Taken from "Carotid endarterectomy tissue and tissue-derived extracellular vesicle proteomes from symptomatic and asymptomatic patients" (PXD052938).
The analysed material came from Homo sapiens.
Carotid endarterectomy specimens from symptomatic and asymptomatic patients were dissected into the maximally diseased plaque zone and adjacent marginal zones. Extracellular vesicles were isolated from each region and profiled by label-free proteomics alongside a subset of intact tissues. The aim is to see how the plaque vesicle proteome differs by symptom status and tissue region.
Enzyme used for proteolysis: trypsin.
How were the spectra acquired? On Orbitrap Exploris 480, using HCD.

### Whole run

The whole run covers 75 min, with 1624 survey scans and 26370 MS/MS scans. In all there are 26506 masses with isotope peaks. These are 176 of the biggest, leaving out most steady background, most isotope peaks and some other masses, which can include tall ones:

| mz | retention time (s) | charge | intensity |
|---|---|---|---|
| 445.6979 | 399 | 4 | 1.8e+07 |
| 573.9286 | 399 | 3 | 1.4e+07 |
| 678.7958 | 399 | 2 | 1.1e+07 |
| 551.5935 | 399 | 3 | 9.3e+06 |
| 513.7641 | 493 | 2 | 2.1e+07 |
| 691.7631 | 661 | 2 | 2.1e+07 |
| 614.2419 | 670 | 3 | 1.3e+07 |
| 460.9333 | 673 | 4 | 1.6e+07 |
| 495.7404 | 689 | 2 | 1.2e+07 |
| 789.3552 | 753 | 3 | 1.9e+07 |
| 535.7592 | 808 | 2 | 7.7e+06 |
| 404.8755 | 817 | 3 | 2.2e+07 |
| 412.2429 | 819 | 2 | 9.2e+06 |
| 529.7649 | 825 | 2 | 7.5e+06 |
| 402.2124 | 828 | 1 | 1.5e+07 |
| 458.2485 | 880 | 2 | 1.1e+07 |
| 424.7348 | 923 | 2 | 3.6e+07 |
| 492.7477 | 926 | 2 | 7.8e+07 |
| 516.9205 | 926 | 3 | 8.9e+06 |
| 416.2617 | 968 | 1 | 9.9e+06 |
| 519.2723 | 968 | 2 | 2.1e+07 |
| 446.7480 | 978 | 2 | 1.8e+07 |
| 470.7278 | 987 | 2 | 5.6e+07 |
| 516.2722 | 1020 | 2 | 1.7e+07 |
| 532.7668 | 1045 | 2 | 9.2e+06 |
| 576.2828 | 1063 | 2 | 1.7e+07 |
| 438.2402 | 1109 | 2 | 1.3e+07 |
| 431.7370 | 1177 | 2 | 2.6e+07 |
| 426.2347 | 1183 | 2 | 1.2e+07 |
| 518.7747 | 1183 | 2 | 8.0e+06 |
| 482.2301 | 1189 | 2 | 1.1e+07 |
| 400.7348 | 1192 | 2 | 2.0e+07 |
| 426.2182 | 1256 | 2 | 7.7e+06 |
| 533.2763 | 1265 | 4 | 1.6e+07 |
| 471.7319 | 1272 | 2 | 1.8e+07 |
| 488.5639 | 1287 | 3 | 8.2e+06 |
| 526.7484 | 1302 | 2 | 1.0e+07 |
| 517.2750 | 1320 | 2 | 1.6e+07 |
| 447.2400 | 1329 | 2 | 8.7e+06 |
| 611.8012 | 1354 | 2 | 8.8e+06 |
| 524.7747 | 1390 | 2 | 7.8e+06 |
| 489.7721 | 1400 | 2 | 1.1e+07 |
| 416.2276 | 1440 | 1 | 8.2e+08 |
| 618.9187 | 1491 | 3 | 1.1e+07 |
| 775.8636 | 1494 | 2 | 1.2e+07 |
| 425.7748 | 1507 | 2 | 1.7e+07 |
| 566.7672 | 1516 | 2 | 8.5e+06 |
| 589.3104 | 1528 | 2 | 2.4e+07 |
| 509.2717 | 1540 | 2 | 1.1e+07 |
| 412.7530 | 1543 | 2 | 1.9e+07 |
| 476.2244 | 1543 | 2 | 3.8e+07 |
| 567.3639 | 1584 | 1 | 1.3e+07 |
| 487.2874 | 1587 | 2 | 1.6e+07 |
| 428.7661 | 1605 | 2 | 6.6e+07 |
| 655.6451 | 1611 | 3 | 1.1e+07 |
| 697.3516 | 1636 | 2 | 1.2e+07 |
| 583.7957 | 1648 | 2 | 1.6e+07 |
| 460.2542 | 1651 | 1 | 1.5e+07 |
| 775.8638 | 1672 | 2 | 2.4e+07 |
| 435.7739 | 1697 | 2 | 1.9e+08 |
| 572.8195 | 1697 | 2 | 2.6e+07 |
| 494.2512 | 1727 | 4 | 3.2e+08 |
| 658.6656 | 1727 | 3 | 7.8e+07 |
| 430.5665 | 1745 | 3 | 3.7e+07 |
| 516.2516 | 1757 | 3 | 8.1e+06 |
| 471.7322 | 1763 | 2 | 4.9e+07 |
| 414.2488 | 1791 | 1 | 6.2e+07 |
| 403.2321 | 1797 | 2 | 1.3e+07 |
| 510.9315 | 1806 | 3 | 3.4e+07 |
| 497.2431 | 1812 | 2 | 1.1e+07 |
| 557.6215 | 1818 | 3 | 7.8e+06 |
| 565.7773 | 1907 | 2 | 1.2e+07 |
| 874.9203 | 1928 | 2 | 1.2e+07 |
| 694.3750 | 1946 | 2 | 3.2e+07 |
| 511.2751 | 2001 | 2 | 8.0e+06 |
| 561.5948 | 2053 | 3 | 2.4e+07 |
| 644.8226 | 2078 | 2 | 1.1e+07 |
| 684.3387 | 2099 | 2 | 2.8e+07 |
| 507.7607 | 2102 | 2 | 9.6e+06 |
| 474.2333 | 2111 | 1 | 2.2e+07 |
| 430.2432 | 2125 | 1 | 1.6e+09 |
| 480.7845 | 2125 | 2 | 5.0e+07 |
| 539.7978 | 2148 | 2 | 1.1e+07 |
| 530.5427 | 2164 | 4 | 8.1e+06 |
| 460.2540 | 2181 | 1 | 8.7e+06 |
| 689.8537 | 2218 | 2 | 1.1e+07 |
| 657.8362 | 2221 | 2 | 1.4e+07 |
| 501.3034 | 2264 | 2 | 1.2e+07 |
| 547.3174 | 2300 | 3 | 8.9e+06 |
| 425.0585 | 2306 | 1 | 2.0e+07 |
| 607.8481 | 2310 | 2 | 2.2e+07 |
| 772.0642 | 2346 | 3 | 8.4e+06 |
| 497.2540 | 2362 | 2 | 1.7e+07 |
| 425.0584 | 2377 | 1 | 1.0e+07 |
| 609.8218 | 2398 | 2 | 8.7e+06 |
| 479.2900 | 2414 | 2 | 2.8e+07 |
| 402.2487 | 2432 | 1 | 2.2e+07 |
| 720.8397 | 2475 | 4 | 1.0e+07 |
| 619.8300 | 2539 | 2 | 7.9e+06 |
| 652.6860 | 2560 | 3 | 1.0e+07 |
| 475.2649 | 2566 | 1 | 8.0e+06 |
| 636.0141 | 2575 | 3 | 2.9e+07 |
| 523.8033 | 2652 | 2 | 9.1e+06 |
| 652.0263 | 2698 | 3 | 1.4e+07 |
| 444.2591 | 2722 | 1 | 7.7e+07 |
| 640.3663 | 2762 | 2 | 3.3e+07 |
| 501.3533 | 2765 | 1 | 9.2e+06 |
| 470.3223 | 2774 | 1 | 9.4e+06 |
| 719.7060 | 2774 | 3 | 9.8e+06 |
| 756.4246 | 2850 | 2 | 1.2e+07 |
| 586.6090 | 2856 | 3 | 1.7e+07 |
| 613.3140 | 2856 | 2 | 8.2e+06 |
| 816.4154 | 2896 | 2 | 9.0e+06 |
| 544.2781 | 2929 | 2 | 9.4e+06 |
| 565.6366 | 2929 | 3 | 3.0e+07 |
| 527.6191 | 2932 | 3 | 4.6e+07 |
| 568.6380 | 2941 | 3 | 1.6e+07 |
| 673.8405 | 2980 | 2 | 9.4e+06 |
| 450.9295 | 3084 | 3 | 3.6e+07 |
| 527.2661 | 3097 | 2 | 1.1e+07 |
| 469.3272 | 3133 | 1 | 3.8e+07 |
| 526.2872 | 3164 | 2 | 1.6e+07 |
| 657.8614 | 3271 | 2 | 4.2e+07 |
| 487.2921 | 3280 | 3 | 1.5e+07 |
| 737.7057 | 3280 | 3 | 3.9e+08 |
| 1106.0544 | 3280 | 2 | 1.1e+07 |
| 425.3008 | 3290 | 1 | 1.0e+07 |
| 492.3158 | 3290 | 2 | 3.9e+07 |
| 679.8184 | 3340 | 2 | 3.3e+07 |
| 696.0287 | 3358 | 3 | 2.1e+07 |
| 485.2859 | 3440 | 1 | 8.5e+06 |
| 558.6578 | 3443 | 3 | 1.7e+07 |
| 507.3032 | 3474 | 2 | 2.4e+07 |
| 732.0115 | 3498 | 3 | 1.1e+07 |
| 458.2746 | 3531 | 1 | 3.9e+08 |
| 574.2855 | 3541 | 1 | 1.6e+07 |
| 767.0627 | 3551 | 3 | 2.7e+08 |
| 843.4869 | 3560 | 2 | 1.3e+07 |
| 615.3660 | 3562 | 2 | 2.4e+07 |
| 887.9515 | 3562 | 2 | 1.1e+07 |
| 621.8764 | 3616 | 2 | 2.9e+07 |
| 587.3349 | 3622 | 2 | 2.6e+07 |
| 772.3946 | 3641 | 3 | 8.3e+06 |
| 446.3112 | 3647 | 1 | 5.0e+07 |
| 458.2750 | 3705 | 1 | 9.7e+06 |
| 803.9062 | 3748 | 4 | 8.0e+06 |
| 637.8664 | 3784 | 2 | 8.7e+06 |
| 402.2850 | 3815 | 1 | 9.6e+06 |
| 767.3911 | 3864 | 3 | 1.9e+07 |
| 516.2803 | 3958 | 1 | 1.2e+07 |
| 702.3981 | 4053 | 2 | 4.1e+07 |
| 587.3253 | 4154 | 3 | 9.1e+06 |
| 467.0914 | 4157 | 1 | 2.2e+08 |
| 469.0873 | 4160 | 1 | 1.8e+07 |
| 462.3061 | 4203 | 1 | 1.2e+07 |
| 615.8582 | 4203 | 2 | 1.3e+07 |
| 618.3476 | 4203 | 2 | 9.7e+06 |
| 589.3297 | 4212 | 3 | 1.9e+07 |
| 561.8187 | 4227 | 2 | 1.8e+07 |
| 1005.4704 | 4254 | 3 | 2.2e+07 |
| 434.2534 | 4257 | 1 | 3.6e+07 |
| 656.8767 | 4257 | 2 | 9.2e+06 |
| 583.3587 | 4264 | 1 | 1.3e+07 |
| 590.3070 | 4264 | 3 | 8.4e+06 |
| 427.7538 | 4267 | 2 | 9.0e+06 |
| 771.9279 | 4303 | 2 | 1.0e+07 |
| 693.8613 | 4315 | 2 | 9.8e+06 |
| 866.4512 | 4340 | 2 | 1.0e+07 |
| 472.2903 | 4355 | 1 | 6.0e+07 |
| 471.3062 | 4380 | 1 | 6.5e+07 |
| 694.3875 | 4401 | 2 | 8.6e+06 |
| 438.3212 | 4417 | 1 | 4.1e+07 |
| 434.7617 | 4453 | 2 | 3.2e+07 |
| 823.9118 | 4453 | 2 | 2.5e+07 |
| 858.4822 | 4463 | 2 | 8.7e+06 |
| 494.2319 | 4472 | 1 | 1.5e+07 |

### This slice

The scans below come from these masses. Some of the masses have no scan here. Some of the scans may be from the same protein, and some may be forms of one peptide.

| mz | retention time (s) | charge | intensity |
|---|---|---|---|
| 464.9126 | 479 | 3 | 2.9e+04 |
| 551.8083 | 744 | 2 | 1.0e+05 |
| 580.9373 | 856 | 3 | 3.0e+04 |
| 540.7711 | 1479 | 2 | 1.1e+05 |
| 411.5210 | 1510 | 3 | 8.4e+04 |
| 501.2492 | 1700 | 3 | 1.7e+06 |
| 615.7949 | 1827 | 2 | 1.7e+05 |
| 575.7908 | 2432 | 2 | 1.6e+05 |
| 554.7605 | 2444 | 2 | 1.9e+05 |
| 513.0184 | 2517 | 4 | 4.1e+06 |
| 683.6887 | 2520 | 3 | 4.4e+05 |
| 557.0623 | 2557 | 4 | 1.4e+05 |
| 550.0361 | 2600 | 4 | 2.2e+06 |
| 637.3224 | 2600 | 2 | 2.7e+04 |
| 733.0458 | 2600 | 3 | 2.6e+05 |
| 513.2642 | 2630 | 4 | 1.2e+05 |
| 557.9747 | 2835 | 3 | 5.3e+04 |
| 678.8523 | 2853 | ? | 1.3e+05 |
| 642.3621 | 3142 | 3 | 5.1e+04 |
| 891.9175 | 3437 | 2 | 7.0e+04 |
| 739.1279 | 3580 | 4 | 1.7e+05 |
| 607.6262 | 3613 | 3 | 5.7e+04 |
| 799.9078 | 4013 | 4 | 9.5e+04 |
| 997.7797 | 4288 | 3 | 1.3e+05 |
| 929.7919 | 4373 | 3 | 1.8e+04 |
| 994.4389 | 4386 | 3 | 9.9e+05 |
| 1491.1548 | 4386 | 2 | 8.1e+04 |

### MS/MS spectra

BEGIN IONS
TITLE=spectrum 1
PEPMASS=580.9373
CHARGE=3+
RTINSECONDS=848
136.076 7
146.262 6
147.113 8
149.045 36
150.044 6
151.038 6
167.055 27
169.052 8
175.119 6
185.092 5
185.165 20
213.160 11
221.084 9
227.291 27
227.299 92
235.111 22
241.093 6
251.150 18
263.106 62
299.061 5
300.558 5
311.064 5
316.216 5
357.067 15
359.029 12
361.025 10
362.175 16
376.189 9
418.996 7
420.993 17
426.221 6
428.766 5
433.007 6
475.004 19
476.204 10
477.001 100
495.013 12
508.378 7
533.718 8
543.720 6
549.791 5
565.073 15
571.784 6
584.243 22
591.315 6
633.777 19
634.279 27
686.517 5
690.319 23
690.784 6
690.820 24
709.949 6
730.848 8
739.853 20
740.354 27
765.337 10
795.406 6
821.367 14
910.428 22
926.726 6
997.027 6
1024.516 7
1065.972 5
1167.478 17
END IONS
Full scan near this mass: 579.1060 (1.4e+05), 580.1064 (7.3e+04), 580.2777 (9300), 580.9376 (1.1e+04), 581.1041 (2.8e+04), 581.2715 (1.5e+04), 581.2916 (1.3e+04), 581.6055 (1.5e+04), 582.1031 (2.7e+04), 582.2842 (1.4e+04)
Annotation: y1 (175.119), y3 (426.221), y6 (765.337), y8++ (476.204), y9++ (533.718), y10 (1167.478), y10++ (584.243), y11++ (633.777), y12++ (690.319), y13++ (739.853), y14++ (821.367), b2 (263.106), b3 (362.175), y13-H2O++ (730.848), a2 (235.111), int. M[Dioxidation]VI (376.189), y11++ isotope (634.279), y12++ isotope (690.820), y13++ isotope (740.354)
Peptide matches:
1) VM[Dioxidation]VIVTDGESHDNHR (fairly confident)

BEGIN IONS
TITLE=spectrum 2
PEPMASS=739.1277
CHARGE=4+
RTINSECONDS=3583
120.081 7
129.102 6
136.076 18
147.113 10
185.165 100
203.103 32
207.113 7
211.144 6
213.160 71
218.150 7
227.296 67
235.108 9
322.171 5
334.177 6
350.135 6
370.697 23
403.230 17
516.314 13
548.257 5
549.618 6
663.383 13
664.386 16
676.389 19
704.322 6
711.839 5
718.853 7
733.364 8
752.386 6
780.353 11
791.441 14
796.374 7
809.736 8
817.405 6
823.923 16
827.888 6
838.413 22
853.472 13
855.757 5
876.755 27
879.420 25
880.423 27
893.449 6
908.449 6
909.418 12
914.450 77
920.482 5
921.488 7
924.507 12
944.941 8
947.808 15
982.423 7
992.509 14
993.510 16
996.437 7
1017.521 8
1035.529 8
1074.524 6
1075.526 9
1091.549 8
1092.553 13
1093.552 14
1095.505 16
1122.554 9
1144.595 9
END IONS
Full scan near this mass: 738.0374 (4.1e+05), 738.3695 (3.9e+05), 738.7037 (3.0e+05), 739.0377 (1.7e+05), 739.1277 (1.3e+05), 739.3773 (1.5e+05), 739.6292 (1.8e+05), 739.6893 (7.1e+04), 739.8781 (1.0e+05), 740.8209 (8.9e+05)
Annotation: y5++ (322.171), y6++ (370.697), y7 (853.472), y8 (924.507), y10 (1144.595), y12++ (718.853), y14++ (823.923), y14+++ (549.618), y23+++ (838.413), y24+++ (876.755), y25+++ (914.450), b2 (213.160), y6-CH4SO (676.389), a2 (185.165), int. YA-CO (207.113), int. PI (211.144), int. YA (235.108), int. YEG (350.135), Imm-Y (136.076)
Peptide matches:
1) IVLDSGDGVTHNVPIYEGYALPHAIM[Oxidation]R (leaning)

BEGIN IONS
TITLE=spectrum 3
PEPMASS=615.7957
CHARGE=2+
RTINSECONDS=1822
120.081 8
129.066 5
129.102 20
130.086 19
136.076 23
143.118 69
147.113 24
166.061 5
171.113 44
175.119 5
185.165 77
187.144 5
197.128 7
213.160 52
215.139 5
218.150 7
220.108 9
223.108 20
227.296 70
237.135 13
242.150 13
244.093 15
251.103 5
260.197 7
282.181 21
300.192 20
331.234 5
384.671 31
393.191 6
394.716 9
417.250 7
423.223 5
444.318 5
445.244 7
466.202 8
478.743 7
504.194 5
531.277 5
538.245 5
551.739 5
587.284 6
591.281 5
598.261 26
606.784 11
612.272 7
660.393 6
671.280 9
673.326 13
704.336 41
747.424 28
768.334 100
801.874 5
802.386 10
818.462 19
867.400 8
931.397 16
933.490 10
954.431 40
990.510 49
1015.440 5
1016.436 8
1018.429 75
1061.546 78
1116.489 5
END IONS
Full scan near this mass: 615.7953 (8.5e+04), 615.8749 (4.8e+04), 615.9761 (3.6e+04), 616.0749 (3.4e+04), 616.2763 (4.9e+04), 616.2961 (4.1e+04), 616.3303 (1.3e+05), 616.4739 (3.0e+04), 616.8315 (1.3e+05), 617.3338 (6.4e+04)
Annotation: y1 (175.119), y3 (393.191), y5 (671.280), y6 (768.334), y6++ (384.671), y7 (931.397), y7++ (466.202), y8 (1018.429), b2 (213.160), b3 (300.192), y6-CH4SO (704.336), y7-CH4SO (867.400), y8-CH4SO (954.431), b3-H2O (282.181), b4-H2O (445.244), a2 (185.165), p-H2O++ (606.784), Imm-Y (136.076)
Peptide matches:
1) LVSYPYDM[Oxidation]AR (confident)
Probably mixed in: AVAGDASESALLK, 2+, precursor 616.33. Ions: y1 (147.113), b2 (171.113), b3 (242.150), y2 (260.197), y4 (444.318), y6 (660.393), y7 (747.424), y8 (818.462), y9 (933.490), y10 (990.510), y11 (1061.546)

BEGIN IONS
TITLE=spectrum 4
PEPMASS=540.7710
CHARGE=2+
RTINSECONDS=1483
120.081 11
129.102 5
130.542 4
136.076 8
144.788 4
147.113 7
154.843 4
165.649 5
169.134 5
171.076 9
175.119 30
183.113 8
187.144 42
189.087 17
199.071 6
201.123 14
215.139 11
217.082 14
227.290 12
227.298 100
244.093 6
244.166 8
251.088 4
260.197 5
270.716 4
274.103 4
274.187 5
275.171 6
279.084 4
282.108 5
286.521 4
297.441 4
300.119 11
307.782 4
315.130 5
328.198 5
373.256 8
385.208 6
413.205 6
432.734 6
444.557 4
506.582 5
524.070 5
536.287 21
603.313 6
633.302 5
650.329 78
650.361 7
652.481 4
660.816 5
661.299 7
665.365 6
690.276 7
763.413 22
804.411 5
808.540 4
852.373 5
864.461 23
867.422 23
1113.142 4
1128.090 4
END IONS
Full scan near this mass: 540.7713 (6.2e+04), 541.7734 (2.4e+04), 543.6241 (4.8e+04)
Annotation: y1 (175.119), y2 (274.187), y3 (373.256), y4 (536.287), y5 (650.329), y6 (763.413), y7 (864.461), y7++ (432.734), b2 (217.082), y5-NH3 (633.302), b2-H2O (199.071), b3-H2O (300.119), b4-H2O (413.205), b6-H2O (690.276), a2 (189.087)
Peptide matches:
1) ESTLNM[Dioxidation]VVR (fairly confident)

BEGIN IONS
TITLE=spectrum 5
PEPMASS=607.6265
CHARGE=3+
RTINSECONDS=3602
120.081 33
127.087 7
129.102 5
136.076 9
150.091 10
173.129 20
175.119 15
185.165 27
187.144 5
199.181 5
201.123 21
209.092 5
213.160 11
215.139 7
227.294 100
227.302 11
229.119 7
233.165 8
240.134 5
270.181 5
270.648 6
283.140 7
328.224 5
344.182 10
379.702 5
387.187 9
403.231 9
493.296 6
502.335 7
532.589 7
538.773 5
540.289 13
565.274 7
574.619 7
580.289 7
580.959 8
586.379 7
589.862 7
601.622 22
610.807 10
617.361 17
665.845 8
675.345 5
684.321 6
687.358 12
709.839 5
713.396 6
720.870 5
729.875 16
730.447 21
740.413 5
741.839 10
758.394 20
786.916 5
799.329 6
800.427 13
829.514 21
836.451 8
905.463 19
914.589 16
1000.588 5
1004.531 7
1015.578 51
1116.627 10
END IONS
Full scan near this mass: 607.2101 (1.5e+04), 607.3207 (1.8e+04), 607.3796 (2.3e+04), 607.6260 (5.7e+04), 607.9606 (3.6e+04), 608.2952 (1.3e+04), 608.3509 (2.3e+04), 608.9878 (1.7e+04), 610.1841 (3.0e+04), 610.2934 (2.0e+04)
Annotation: y1 (175.119), y3 (403.231), y4 (540.289), y4++ (270.648), y5 (687.358), y5++ (344.182), y6 (758.394), y6++ (379.702), y7 (905.463), y8 (1004.531), y10++ (610.807), y11++ (684.321), y12++ (741.839), y13+++ (532.589), y12-CH4SO++ (709.839), b2-NH3 (209.092), b7-H2O (799.329), p-H2O+++ (601.622), Imm-F (120.081)
Peptide matches:
1) QPLDM[Oxidation]SEVFAFHLDR (confident)
Probably mixed in: VTGEVLDILTR, 2+, precursor 608.35. Ions: b2 (201.123), b4 (387.187), y4 (502.335), y5 (617.361), y6 (730.447), y7 (829.514), y9 (1015.578), y10 (1116.627)

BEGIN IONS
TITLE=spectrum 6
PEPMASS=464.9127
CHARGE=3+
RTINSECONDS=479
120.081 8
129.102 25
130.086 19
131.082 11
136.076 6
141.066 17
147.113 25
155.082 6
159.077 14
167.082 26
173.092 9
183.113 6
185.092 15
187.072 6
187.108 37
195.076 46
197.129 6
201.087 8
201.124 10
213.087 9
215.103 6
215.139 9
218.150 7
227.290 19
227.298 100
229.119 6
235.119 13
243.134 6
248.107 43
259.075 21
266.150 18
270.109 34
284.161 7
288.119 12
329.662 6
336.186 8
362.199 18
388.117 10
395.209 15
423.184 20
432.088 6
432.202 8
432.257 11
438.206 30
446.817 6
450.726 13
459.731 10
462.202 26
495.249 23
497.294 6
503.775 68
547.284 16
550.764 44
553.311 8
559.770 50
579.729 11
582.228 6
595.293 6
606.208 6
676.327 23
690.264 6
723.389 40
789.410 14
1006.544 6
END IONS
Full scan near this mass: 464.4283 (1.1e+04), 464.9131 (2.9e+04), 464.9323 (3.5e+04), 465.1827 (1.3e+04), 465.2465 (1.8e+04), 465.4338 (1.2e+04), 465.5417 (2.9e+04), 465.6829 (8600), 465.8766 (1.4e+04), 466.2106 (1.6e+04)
Annotation: y1 (147.113), y4 (497.294), y6 (723.389), y6++ (362.199), y9 (1006.544), y9++ (503.775), y10++ (553.311), b2 (159.077), b3 (288.119), y1-H2O (129.102), y1-NH3 (130.086), b2-H2O (141.066), b3-H2O (270.109), a2 (131.082), int. VPS-H2O (266.150), int. VPS (284.161)
Peptide matches:
1) GTEVPSVPEHGRK (confident)

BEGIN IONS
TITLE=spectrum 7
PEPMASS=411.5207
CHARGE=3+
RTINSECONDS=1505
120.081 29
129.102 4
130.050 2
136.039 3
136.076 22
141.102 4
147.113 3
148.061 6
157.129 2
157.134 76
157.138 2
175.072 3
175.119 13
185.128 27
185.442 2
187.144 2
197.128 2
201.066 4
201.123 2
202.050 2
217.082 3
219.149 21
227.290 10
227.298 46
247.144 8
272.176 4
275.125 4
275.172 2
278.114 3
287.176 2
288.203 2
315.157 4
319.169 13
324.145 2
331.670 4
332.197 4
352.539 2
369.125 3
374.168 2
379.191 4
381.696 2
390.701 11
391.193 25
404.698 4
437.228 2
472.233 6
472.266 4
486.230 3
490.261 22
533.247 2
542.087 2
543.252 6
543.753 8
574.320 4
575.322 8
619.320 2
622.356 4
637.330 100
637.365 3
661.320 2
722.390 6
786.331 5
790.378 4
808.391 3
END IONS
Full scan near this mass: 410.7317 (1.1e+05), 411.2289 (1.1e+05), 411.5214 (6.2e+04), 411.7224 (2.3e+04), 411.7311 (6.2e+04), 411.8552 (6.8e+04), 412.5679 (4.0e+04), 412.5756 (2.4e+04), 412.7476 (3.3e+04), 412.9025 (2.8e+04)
Annotation: y1 (148.061), b3 (437.228), b5 (661.320), b6 (808.391), b6++ (404.698), b7++ (486.230), b8++ (543.252), y1-H2O (130.050), b6-H2O (790.378), a2 (272.176), Imm-F (120.081), Imm-Y (136.076), b8++ isotope (543.753)
Peptide matches:
1) IWHHSFYNE (leaning)

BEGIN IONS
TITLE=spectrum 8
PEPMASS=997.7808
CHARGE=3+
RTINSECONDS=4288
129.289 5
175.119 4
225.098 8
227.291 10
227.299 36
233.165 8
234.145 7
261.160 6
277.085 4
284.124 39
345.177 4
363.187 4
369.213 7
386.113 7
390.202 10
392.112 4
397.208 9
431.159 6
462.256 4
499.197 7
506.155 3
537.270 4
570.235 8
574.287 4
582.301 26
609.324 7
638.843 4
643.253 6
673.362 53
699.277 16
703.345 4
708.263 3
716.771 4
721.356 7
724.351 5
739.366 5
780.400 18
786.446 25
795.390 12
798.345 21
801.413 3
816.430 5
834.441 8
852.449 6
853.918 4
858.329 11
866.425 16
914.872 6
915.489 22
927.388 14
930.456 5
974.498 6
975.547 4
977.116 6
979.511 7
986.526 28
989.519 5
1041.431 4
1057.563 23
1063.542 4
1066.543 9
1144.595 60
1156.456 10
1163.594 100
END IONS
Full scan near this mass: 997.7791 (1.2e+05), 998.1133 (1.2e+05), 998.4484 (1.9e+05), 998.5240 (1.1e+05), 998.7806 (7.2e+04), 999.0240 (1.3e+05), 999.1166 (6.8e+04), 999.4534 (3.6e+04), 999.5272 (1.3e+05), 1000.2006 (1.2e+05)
Annotation: no ion series assigned
Peptide matches: unassigned

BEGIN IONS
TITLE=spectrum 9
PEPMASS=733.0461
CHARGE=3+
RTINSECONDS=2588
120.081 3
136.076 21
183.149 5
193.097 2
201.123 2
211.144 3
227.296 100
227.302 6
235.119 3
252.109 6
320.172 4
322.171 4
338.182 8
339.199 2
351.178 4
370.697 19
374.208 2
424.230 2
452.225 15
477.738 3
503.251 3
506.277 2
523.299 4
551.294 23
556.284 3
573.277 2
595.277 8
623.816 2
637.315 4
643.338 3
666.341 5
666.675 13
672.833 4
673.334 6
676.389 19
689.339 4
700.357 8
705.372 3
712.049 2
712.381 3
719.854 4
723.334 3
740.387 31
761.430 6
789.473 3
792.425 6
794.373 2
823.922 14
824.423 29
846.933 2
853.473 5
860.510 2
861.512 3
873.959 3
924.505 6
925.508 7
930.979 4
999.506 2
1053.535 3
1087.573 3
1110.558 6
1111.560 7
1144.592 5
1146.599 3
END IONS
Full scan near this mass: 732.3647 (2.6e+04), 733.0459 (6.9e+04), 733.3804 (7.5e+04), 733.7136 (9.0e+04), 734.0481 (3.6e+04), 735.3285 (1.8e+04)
Annotation: y4 (506.277), y5 (643.338), y5++ (322.171), y6 (740.387), y6++ (370.697), y7 (853.473), y9 (1087.573), y10 (1144.592), y14++ (823.922), y17+++ (666.341), b2 (201.123), b3 (338.182), b4 (452.225), b5 (551.294), b7 (761.430), b9 (1053.535), b10 (1110.558), b11++ (637.315), b12++ (672.833), y6-CH4SO (676.389), y7-CH4SO (789.473), y8-CH4SO (860.510), b3-H2O (320.172), a4 (424.230), a5 (523.299), int. HNV (351.178), int. PIY (374.208), int. PIYE (503.251), int. PIYEGY (723.334), Imm-Y (136.076), b12++ isotope (673.334), b10 isotope (1111.560)
Peptide matches:
1) VTHNVPIYEGYALPHAIM[Oxidation]R (confident)

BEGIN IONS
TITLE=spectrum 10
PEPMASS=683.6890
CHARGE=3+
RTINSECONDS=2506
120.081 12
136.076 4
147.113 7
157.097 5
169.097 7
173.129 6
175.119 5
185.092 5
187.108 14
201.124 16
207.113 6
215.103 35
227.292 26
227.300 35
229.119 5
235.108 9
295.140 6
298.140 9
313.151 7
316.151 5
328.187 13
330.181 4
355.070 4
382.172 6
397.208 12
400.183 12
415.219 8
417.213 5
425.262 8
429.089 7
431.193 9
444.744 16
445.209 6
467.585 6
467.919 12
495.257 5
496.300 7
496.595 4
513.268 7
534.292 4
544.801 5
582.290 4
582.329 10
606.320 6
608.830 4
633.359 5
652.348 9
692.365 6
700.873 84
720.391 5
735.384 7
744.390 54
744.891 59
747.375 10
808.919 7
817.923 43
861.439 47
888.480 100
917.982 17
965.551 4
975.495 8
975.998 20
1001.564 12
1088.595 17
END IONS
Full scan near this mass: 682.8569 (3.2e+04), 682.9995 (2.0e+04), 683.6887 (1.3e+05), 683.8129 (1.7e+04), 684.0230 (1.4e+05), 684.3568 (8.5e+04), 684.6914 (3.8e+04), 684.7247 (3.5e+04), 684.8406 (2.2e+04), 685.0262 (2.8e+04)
Annotation: y1 (175.119), y3 (425.262), y4 (496.300), y5 (633.359), y6 (720.391), y8 (888.480), y8++ (444.744), y9 (1001.564), y10 (1088.595), y10++ (544.801), y11++ (608.830), y12++ (652.348), y13++ (700.873), y14++ (744.390), y15++ (817.923), y16++ (861.439), y17++ (917.982), y18++ (975.495), b2 (215.103), b3 (328.187), b4 (415.219), y13-NH3++ (692.365), y14-H2O++ (735.384), y15-H2O++ (808.919), b4-H2O (397.208), a2 (187.108), int. SP-CO (157.097), int. PA (169.097), int. LS-CO (173.129), int. SP (185.092), int. LS (201.124), int. SF-CO (207.113), int. DL (229.119), int. SF (235.108), int. PSQ-H2O (295.140), int. DLS-H2O (298.140), int. PSQ (313.151), int. DLS (316.151), int. SPSQ (400.183), int. PSQSL (513.268), Imm-F (120.081), y14++ isotope (744.891)
Peptide matches:
1) VDLSFSPSQSLPASHAHLR (confident)

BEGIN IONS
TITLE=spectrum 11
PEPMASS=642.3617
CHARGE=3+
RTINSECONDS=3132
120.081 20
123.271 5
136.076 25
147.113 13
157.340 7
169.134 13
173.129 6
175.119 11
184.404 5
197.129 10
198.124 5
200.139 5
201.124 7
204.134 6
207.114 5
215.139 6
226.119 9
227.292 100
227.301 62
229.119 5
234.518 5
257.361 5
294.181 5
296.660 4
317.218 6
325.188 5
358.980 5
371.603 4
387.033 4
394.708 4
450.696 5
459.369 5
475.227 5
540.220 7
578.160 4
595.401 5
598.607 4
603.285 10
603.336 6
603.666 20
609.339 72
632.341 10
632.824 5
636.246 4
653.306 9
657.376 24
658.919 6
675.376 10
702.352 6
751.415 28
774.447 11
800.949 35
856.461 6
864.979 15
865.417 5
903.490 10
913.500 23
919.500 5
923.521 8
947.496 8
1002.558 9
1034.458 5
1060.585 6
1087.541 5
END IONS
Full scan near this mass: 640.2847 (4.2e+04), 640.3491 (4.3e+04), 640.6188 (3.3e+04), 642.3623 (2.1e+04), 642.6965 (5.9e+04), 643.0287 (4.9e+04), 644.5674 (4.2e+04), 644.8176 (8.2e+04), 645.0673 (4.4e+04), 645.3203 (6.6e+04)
Annotation: y1 (147.113), y2 (204.134), y3 (317.218), y6 (675.376), y7 (774.447), y8 (903.490), y9 (1002.558), y12++ (657.376), y14++ (751.415), y15++ (800.949), y16++ (864.979), y17++ (913.500), y17+++ (609.339), b2 (197.129), b3 (325.188), b9 (923.521), y16-NH3++ (856.461), a2 (169.134)
Peptide matches:
1) VPQVSTPTLVEVSRN[Deamidated]LGK (confident)

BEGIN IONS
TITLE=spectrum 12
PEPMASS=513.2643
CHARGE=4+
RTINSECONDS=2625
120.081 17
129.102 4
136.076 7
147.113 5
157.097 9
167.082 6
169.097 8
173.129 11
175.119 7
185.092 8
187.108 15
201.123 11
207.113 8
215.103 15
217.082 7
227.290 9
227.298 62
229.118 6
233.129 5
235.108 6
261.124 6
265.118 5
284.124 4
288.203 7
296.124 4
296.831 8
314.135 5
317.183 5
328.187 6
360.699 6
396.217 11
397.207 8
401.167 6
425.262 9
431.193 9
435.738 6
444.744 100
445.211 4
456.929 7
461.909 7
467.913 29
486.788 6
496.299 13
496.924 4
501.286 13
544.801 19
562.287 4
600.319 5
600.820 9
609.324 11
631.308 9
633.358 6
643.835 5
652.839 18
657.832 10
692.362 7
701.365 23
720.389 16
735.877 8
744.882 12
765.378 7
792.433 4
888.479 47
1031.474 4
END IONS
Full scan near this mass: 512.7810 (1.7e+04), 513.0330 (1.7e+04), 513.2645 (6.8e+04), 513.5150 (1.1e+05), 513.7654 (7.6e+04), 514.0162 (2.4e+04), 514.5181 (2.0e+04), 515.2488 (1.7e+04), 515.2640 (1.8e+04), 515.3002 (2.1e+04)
Compared with scan 10, this peptide measures about 0.98 Da heavier. Recurring here: that scan's y1, y3, y4, y5, y6, y8, y8++ and y10++. Shifted by that mass, divided by the ion's charge: scan 10's y11++ to 609.324, y12++ to 652.839, y13++ to 701.365, y14++ to 744.882.
Annotation: y1 (175.119), y2 (288.203), y3 (425.262), y4 (496.299), y5 (633.358), y5++ (317.183), y6 (720.389), y6++ (360.699), y7++ (396.217), y8 (888.479), y8++ (444.744), y8+++ (296.831), y9++ (501.286), y10++ (544.801), y11++ (609.324), y12++ (652.839), y13++ (701.365), y13+++ (467.913), y14++ (744.882), y14+++ (496.924), b2 (215.103), b3 (328.187), b5 (562.287), y8-H2O++ (435.738), y11-H2O++ (600.319), y12-H2O++ (643.835), y13-H2O++ (692.362), y14-H2O++ (735.877), b4-H2O (397.207), b6-H2O (631.308), b10-H2O (1031.474), a2 (187.108), int. SP-CO (157.097), int. SP-H2O (167.082), int. PA (169.097), int. LS-CO (173.129), int. SP (185.092), int. LS (201.123), int. SF-CO (207.113), int. SQ[Deamidated] (217.082), int. DL (229.118), int. SF (235.108), int. PSQ[Deamidated]-H2O (296.124), int. PSQ[Deamidated] (314.135), int. SPSQ[Deamidated] (401.167), Imm-F (120.081)
Peptide matches:
1) VDLSFSPSQ[Deamidated]SLPASHAHLR (confident)

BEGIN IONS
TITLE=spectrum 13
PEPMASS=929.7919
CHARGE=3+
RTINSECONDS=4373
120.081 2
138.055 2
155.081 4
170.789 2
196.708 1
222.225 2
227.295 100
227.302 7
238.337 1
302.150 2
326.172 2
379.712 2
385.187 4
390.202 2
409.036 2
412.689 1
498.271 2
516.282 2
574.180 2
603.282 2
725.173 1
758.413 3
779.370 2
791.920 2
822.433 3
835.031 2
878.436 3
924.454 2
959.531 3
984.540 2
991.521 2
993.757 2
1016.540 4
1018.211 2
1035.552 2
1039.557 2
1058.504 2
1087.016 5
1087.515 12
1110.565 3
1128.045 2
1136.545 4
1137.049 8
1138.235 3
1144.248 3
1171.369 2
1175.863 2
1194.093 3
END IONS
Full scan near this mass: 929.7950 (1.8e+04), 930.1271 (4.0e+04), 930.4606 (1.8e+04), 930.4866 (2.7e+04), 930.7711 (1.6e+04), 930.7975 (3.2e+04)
Annotation: y9 (1136.545), y20++ (1058.504), y21++ (1087.016), y23++ (1194.093), b8 (758.413), y21++ isotope (1087.515)
Peptide matches:
1) TNAITLGSAQAGQEPGPGEKRAC[Carbamidomethyl]C[Carbamidomethyl]ISL selected as M+1 (tentative)

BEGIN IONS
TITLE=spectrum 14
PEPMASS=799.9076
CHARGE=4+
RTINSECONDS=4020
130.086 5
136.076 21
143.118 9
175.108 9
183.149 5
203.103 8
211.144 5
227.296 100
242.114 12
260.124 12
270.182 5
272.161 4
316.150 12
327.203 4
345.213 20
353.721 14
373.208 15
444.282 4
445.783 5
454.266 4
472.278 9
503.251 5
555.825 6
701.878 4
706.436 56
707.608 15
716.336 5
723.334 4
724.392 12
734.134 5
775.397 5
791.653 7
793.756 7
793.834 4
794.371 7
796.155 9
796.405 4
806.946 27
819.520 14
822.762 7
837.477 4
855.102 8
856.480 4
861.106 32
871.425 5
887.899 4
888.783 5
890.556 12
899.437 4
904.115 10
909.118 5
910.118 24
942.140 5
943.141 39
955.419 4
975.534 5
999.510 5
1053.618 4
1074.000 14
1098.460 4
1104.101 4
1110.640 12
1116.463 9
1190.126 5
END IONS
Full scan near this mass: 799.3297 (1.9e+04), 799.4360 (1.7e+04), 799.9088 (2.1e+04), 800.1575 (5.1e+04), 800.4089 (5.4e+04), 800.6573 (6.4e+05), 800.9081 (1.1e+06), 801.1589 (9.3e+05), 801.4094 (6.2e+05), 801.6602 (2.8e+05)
Annotation: y6 (724.392), y7 (837.477), y24+++ (871.425), y25+++ (909.118), y26+++ (942.140), b2 (203.103), b3 (260.124), b4 (373.208), b5 (472.278), b3-H2O (242.114), b5-H2O (454.266), a2 (175.108), a4 (345.213), a5 (444.282), Imm-Y (136.076)
Peptide matches:
1) TTGIVLDSGDGVTHNVPIYEGYALPHAIMR (tentative)

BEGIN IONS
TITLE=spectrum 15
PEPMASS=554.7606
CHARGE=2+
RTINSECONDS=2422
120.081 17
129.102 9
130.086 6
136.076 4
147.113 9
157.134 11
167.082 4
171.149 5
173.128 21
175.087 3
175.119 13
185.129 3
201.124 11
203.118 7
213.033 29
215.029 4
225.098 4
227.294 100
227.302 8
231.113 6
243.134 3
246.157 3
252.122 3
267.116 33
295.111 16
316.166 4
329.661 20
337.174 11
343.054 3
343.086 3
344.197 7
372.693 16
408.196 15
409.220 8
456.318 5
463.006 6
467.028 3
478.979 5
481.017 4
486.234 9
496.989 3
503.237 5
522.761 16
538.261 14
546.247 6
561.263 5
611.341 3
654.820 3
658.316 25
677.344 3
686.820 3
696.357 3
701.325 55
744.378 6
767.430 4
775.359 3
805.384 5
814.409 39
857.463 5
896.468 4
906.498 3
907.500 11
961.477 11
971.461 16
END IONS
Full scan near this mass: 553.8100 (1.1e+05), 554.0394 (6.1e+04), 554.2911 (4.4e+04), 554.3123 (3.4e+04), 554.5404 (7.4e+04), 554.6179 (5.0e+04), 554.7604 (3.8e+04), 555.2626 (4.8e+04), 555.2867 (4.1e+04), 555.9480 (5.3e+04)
Annotation: y1 (175.119), y2 (246.157), y3 (409.220), y4 (538.261), y5 (701.325), y6 (814.409), y7 (961.477), b2 (295.111), b3 (408.196), b2-CH4SO (231.113), b3-CH4SO (344.197), a2 (267.116), p-CH4SO++ (522.761), p-NH3++ (546.247), Imm-F (120.081), Imm-Y (136.076)
Peptide matches:
1) M[Oxidation]FLYEYAR (confident)

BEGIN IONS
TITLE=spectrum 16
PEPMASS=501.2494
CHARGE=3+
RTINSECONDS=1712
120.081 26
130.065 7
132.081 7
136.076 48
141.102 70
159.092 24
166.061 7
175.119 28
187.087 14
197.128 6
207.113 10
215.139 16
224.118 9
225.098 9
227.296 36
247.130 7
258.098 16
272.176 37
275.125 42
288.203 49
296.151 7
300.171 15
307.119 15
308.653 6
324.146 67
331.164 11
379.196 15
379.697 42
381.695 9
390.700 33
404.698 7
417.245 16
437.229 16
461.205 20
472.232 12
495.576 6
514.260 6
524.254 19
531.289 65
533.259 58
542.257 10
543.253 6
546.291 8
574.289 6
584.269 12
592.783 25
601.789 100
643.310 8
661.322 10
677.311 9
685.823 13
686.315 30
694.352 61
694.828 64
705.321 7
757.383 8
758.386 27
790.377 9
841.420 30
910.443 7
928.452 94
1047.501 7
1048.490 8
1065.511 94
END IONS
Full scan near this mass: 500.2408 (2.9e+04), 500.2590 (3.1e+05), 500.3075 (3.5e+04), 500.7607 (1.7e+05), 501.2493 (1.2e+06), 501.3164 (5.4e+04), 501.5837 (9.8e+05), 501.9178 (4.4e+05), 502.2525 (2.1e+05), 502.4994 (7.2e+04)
Annotation: y1 (175.119), y2 (288.203), y3 (417.245), y4 (531.289), y5 (694.352), y6 (841.420), y7 (928.452), y8 (1065.511), y8++ (533.259), y9++ (601.789), y10++ (694.828), b2 (300.171), b3 (437.229), b4 (574.289), b5 (661.322), b5++ (331.164), b6++ (404.698), b8++ (543.253), y4-NH3 (514.260), y7-H2O (910.443), y8-H2O (1047.501), y8-NH3 (1048.490), y8-H2O++ (524.254), y9-H2O++ (592.783), y10-H2O++ (685.823), y10-NH3++ (686.315), b5-H2O (643.310), b6-H2O (790.377), a2 (272.176), a4 (546.291), p-NH3+++ (495.576), int. HS (225.098), int. HH-CO (247.130), int. HH (275.125), int. WH-CO (296.151), int. WH (324.146), int. WHH (461.205), Imm-F (120.081), Imm-Y (136.076), Imm-W (159.092)
Peptide matches:
1) IWHHSFYNELR (confident)

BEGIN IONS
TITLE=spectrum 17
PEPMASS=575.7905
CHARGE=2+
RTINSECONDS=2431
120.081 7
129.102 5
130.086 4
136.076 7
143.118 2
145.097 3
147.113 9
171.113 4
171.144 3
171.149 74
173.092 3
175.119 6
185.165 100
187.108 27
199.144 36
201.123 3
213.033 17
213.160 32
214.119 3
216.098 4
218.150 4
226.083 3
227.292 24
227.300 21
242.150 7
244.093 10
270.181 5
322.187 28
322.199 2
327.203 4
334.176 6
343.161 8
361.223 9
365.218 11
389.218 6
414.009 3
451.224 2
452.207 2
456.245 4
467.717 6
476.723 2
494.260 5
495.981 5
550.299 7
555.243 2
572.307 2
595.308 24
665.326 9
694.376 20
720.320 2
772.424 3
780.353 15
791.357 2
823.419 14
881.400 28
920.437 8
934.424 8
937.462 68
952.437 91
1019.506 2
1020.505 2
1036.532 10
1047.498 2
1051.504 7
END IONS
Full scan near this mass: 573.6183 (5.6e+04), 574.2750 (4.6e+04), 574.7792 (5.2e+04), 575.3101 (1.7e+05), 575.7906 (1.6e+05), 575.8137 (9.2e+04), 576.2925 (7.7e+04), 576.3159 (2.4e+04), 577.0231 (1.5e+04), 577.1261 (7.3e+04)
Annotation: y1 (175.119), y2 (322.187), y4 (550.299), y5 (665.326), y6 (780.353), y7 (881.400), y8 (952.437), y8++ (476.723), y9 (1051.504), b2 (199.144), b3 (270.181), y8-H2O (934.424), y8-H2O++ (467.717), a2 (171.149), Imm-F (120.081)
Peptide matches:
1) VVATDDLDFR (confident)

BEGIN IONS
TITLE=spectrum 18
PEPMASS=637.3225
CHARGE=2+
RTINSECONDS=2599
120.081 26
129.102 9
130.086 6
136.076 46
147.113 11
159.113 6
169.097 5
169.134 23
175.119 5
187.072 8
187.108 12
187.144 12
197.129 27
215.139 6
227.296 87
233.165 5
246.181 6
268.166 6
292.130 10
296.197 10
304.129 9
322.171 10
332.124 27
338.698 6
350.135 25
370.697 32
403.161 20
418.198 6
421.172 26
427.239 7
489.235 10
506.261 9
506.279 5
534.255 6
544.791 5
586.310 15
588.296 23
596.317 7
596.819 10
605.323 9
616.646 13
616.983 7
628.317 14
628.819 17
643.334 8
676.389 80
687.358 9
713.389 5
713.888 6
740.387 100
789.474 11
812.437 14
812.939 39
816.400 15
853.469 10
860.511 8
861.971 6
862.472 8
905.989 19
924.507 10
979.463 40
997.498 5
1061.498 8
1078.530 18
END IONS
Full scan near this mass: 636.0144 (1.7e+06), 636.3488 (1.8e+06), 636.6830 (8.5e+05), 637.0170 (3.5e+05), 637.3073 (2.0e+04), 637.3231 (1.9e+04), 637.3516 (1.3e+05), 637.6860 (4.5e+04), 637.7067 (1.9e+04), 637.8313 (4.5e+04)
Against scan 9, this peptide measures about 923.49 Da lighter. The two peak together, so the shorter may have broken off the longer in the ion source. Recurring here: that scan's y4, y5, y5++, y6, y6++ and y7. Shifted by that mass: that scan's b10 to 187.072 (b2 here).
Annotation: y1 (175.119), y4 (506.279), y5 (643.334), y5++ (322.171), y6 (740.387), y6++ (370.697), y7 (853.469), y7++ (427.239), y8 (924.507), b2 (187.072), b3 (350.135), b4 (421.172), b5 (534.255), y6-CH4SO (676.389), y6-CH4SO++ (338.698), y7-CH4SO (789.474), y8-CH4SO (860.511), b3-H2O (332.124), b4-H2O (403.161), a5 (506.261), p-CH4SO++ (605.323), p-H2O++ (628.317), int. GYA (292.130), Imm-Y (136.076), p-H2O++ isotope (628.819)
Peptide matches:
1) EGYALPHAIM[Oxidation]R (confident)

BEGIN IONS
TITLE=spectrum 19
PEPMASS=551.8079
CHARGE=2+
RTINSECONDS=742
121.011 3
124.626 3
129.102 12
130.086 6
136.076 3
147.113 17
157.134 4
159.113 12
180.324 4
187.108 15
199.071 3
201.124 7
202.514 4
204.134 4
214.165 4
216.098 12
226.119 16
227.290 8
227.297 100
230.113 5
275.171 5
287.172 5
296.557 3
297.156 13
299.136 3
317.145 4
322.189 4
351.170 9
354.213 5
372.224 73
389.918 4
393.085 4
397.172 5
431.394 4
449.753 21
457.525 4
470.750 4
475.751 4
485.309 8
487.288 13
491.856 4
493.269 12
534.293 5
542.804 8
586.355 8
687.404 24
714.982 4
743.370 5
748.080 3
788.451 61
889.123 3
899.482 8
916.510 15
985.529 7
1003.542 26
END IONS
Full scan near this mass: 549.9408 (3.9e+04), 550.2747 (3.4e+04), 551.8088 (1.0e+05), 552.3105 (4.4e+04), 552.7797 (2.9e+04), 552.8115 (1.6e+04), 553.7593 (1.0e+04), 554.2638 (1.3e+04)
Annotation: y1 (147.113), y2 (275.171), y3 (372.224), y4 (485.309), y5 (586.355), y6 (687.404), y7 (788.451), y8 (916.510), y9 (1003.542), b2 (187.108), y1-H2O (129.102), y1-NH3 (130.086), y3-H2O (354.213), y8-NH3 (899.482), y8-H2O++ (449.753), y9-H2O (985.529), y9-H2O++ (493.269), b3-H2O (297.156), a2 (159.113), a3 (287.172), p-H2O++ (542.804), int. SQ (216.098), int. PQ (226.119), int. QT (230.113), int. SQT-H2O (299.136), int. SQT (317.145)
Peptide matches:
1) VSQTTTLPQK (confident)

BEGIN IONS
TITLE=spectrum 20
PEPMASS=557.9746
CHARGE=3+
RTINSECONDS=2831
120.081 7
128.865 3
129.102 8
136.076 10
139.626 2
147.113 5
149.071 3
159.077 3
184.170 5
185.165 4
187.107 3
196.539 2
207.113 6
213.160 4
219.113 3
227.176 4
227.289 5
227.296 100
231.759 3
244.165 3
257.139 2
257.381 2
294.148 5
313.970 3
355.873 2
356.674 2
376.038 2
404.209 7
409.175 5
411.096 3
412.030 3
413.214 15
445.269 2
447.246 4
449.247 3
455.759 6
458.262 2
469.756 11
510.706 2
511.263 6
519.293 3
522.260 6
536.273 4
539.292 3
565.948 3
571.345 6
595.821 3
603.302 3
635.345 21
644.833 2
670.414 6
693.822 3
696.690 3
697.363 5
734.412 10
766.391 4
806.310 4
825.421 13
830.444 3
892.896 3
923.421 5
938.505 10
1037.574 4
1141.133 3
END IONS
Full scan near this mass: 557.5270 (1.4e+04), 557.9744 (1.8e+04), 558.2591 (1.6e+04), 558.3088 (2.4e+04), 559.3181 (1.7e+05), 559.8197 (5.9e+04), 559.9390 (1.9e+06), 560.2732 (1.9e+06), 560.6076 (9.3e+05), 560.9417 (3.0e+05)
Annotation: y1 (147.113), y2 (294.148), y3 (409.175), y4 (522.260), y5 (635.345), y6 (734.412), b2 (159.077), b7 (697.363), b8 (825.421), b8++ (413.214), b9 (938.505), b9++ (469.756), b10 (1037.574), b10++ (519.293), y1-H2O (129.102), y4-CH4SO (458.262), y5-CH4SO (571.345), y6-CH4SO (670.414), b8-H2O++ (404.209)
Peptide matches:
1) GTGRIPDQLVILDM[Oxidation]K (confident)

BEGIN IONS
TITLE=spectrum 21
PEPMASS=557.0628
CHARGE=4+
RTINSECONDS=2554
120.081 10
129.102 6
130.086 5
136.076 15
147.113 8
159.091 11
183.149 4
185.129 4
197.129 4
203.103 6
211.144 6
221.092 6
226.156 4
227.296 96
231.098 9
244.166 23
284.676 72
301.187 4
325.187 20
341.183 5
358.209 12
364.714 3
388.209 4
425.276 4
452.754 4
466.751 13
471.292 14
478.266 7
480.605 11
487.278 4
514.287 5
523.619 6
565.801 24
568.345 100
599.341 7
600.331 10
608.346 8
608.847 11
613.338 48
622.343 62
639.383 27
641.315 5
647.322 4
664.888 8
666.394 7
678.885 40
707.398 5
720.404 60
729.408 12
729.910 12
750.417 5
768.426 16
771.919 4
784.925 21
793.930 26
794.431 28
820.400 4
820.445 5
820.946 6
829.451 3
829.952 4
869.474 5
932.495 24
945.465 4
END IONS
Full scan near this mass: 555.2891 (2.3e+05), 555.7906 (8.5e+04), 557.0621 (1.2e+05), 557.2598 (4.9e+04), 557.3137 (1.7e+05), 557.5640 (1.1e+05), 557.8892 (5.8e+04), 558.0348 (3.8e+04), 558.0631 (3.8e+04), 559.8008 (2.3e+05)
Annotation: y1 (147.113), y2 (244.166), y3 (358.209), y4 (471.292), y5 (568.345), y5++ (284.676), y6 (639.383), y7 (768.426), y8 (869.474), b6 (666.394), b8 (932.495), b8++ (466.751), b10++ (565.801), b11++ (622.343), b12++ (678.885), b13++ (729.408), b14++ (793.930), b15++ (829.451), y1-H2O (129.102), y1-NH3 (130.086), y2-H2O (226.156), y3-NH3 (341.183), y7-H2O (750.417), y13-NH3++ (707.398), y14-NH3++ (771.919), b6-NH3++ (325.187), b11-H2O++ (613.338), b13-H2O++ (720.404), b14-H2O++ (784.925), b15-H2O++ (820.445), int. PL-CO (183.149), int. TE-CO (203.103), int. PL (211.144), int. TE (231.098), int. PTLL (425.276), b13++ isotope (729.910), b14++ isotope (794.431), b15-H2O++ isotope (820.946), b15++ isotope (829.952)
Peptide matches:
1) LRVAPEEHPTLLTEAPLNPK (confident)

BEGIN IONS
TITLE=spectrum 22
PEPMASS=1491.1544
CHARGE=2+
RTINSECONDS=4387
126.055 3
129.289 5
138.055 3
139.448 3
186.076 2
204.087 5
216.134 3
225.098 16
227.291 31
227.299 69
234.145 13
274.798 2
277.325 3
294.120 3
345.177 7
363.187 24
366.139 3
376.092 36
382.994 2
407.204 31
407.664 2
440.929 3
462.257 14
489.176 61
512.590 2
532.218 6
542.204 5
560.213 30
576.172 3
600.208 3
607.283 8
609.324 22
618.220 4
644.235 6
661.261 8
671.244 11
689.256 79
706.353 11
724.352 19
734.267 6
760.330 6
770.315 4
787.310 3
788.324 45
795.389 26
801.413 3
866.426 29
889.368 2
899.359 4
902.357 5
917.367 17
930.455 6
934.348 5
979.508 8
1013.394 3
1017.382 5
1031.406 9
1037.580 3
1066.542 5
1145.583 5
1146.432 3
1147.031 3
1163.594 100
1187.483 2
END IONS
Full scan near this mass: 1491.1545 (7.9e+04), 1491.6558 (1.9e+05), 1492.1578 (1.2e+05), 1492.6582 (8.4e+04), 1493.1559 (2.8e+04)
Annotation: y2 (234.145), y3 (363.187), y4 (462.257), y5 (609.324), y6 (724.352), y7 (795.389), y8 (866.426), y9 (979.508), y10 (1066.542), y11 (1163.594), y21++ (1147.031), b2 (225.098), b3 (376.092), b4 (489.176), b5 (560.213), b6 (689.256), b7 (788.324), b8 (917.367), b9 (1031.406), b10 (1146.432), y2-H2O (216.134), y3-H2O (345.177), y11-H2O (1145.583), b5-H2O (542.204), b6-H2O (671.244), b7-H2O (770.315), b8-H2O (899.359), b9-H2O (1013.394), a5 (532.218), a6 (661.261), a7 (760.330), a8 (889.368)
Peptide matches:
1) SHC[Trioxidation]IAEVENDEM[Oxidation]PADLPSLAADFVESK (fairly confident)

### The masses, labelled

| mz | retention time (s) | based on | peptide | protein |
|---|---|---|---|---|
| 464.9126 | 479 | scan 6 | GTEVPSVPEHGRK | A2M |
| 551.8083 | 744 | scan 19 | VSQTTTLPQK | PTGIS |
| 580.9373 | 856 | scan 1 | VM[Dioxidation]VIVTDGESHDNHR | ITGA1 |
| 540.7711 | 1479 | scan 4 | ESTLNM[Dioxidation]VVR | HTRA1 |
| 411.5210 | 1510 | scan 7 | IWHHSFYNE (uncertain) | ACTA2 (or a close relative), if the peptide is right |
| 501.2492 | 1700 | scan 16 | IWHHSFYNELR | ACTA2 (or a close relative) |
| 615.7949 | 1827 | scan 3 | LVSYPYDM[Oxidation]AR | AEBP1 |
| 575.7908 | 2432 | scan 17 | VVATDDLDFR | AEBP1 |
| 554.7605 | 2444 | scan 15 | M[Oxidation]FLYEYAR | ALB |
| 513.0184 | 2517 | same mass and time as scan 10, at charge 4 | VDLSFSPSQSLPASHAHLR | A2M |
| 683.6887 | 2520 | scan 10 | VDLSFSPSQSLPASHAHLR | A2M |
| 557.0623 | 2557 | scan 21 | LRVAPEEHPTLLTEAPLNPK | ACTA2 (or a close relative) |
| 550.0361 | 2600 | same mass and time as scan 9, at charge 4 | VTHNVPIYEGYALPHAIM[Oxidation]R | ACTA2 (or a close relative) |
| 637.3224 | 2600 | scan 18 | EGYALPHAIM[Oxidation]R | ACTA2 (or a close relative) |
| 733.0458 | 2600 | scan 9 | VTHNVPIYEGYALPHAIM[Oxidation]R | ACTA2 (or a close relative) |
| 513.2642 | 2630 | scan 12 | VDLSFSPSQ[Deamidated]SLPASHAHLR | A2M |
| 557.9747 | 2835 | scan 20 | GTGRIPDQLVILDM[Oxidation]K | TMED10 |
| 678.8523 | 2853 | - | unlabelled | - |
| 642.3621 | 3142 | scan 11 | VPQVSTPTLVEVSRN[Deamidated]LGK | ALB |
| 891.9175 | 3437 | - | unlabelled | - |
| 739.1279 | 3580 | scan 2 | IVLDSGDGVTHNVPIYEGYALPHAIM[Oxidation]R (uncertain) | ACTA2 (or a close relative), if the peptide is right |
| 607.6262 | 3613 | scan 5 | QPLDM[Oxidation]SEVFAFHLDR | GASK1B |
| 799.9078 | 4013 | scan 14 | TTGIVLDSGDGVTHNVPIYEGYALPHAIMR (uncertain) | ACTA2 (or a close relative), if the peptide is right |
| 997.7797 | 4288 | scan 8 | unlabelled | - |
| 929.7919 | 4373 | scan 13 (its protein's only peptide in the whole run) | TNAITLGSAQAGQEPGPGEKRAC[Carbamidomethyl]C[Carbamidomethyl]ISL selected as M+1 (uncertain) | RAB25, if the peptide is right (rests on one peptide) |
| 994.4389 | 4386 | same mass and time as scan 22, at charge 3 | SHC[Trioxidation]IAEVENDEM[Oxidation]PADLPSLAADFVESK | ALB |
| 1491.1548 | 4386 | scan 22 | SHC[Trioxidation]IAEVENDEM[Oxidation]PADLPSLAADFVESK | ALB |

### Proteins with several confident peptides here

- Scans 3 and 17: 2 peptides of Adipocyte enhancer-binding protein 1 (AEBP1, Q8IUX7). These scans cover residues 554-563 and 768-777 of its 1158 residues.
- Scans 6, 10 and 12: 2 peptides of Alpha-2-macroglobulin (A2M, P01023). These scans cover residues 568-586 and 884-896 of its 1474 residues.
- Scans 9, 16, 18 and 21: 4 peptides of Actin, aortic smooth muscle (ACTA2, P62736). These scans cover residues 87-115 and 161-179 of its 377 residues. Each could also come from a close relative. Scans 2, 7 and 14 may belong here too.
- Scans 11, 15 and 22: 3 peptides of Albumin (ALB, P02768). These scans cover residues 311-337, 353-360 and 439-456 of its 609 residues.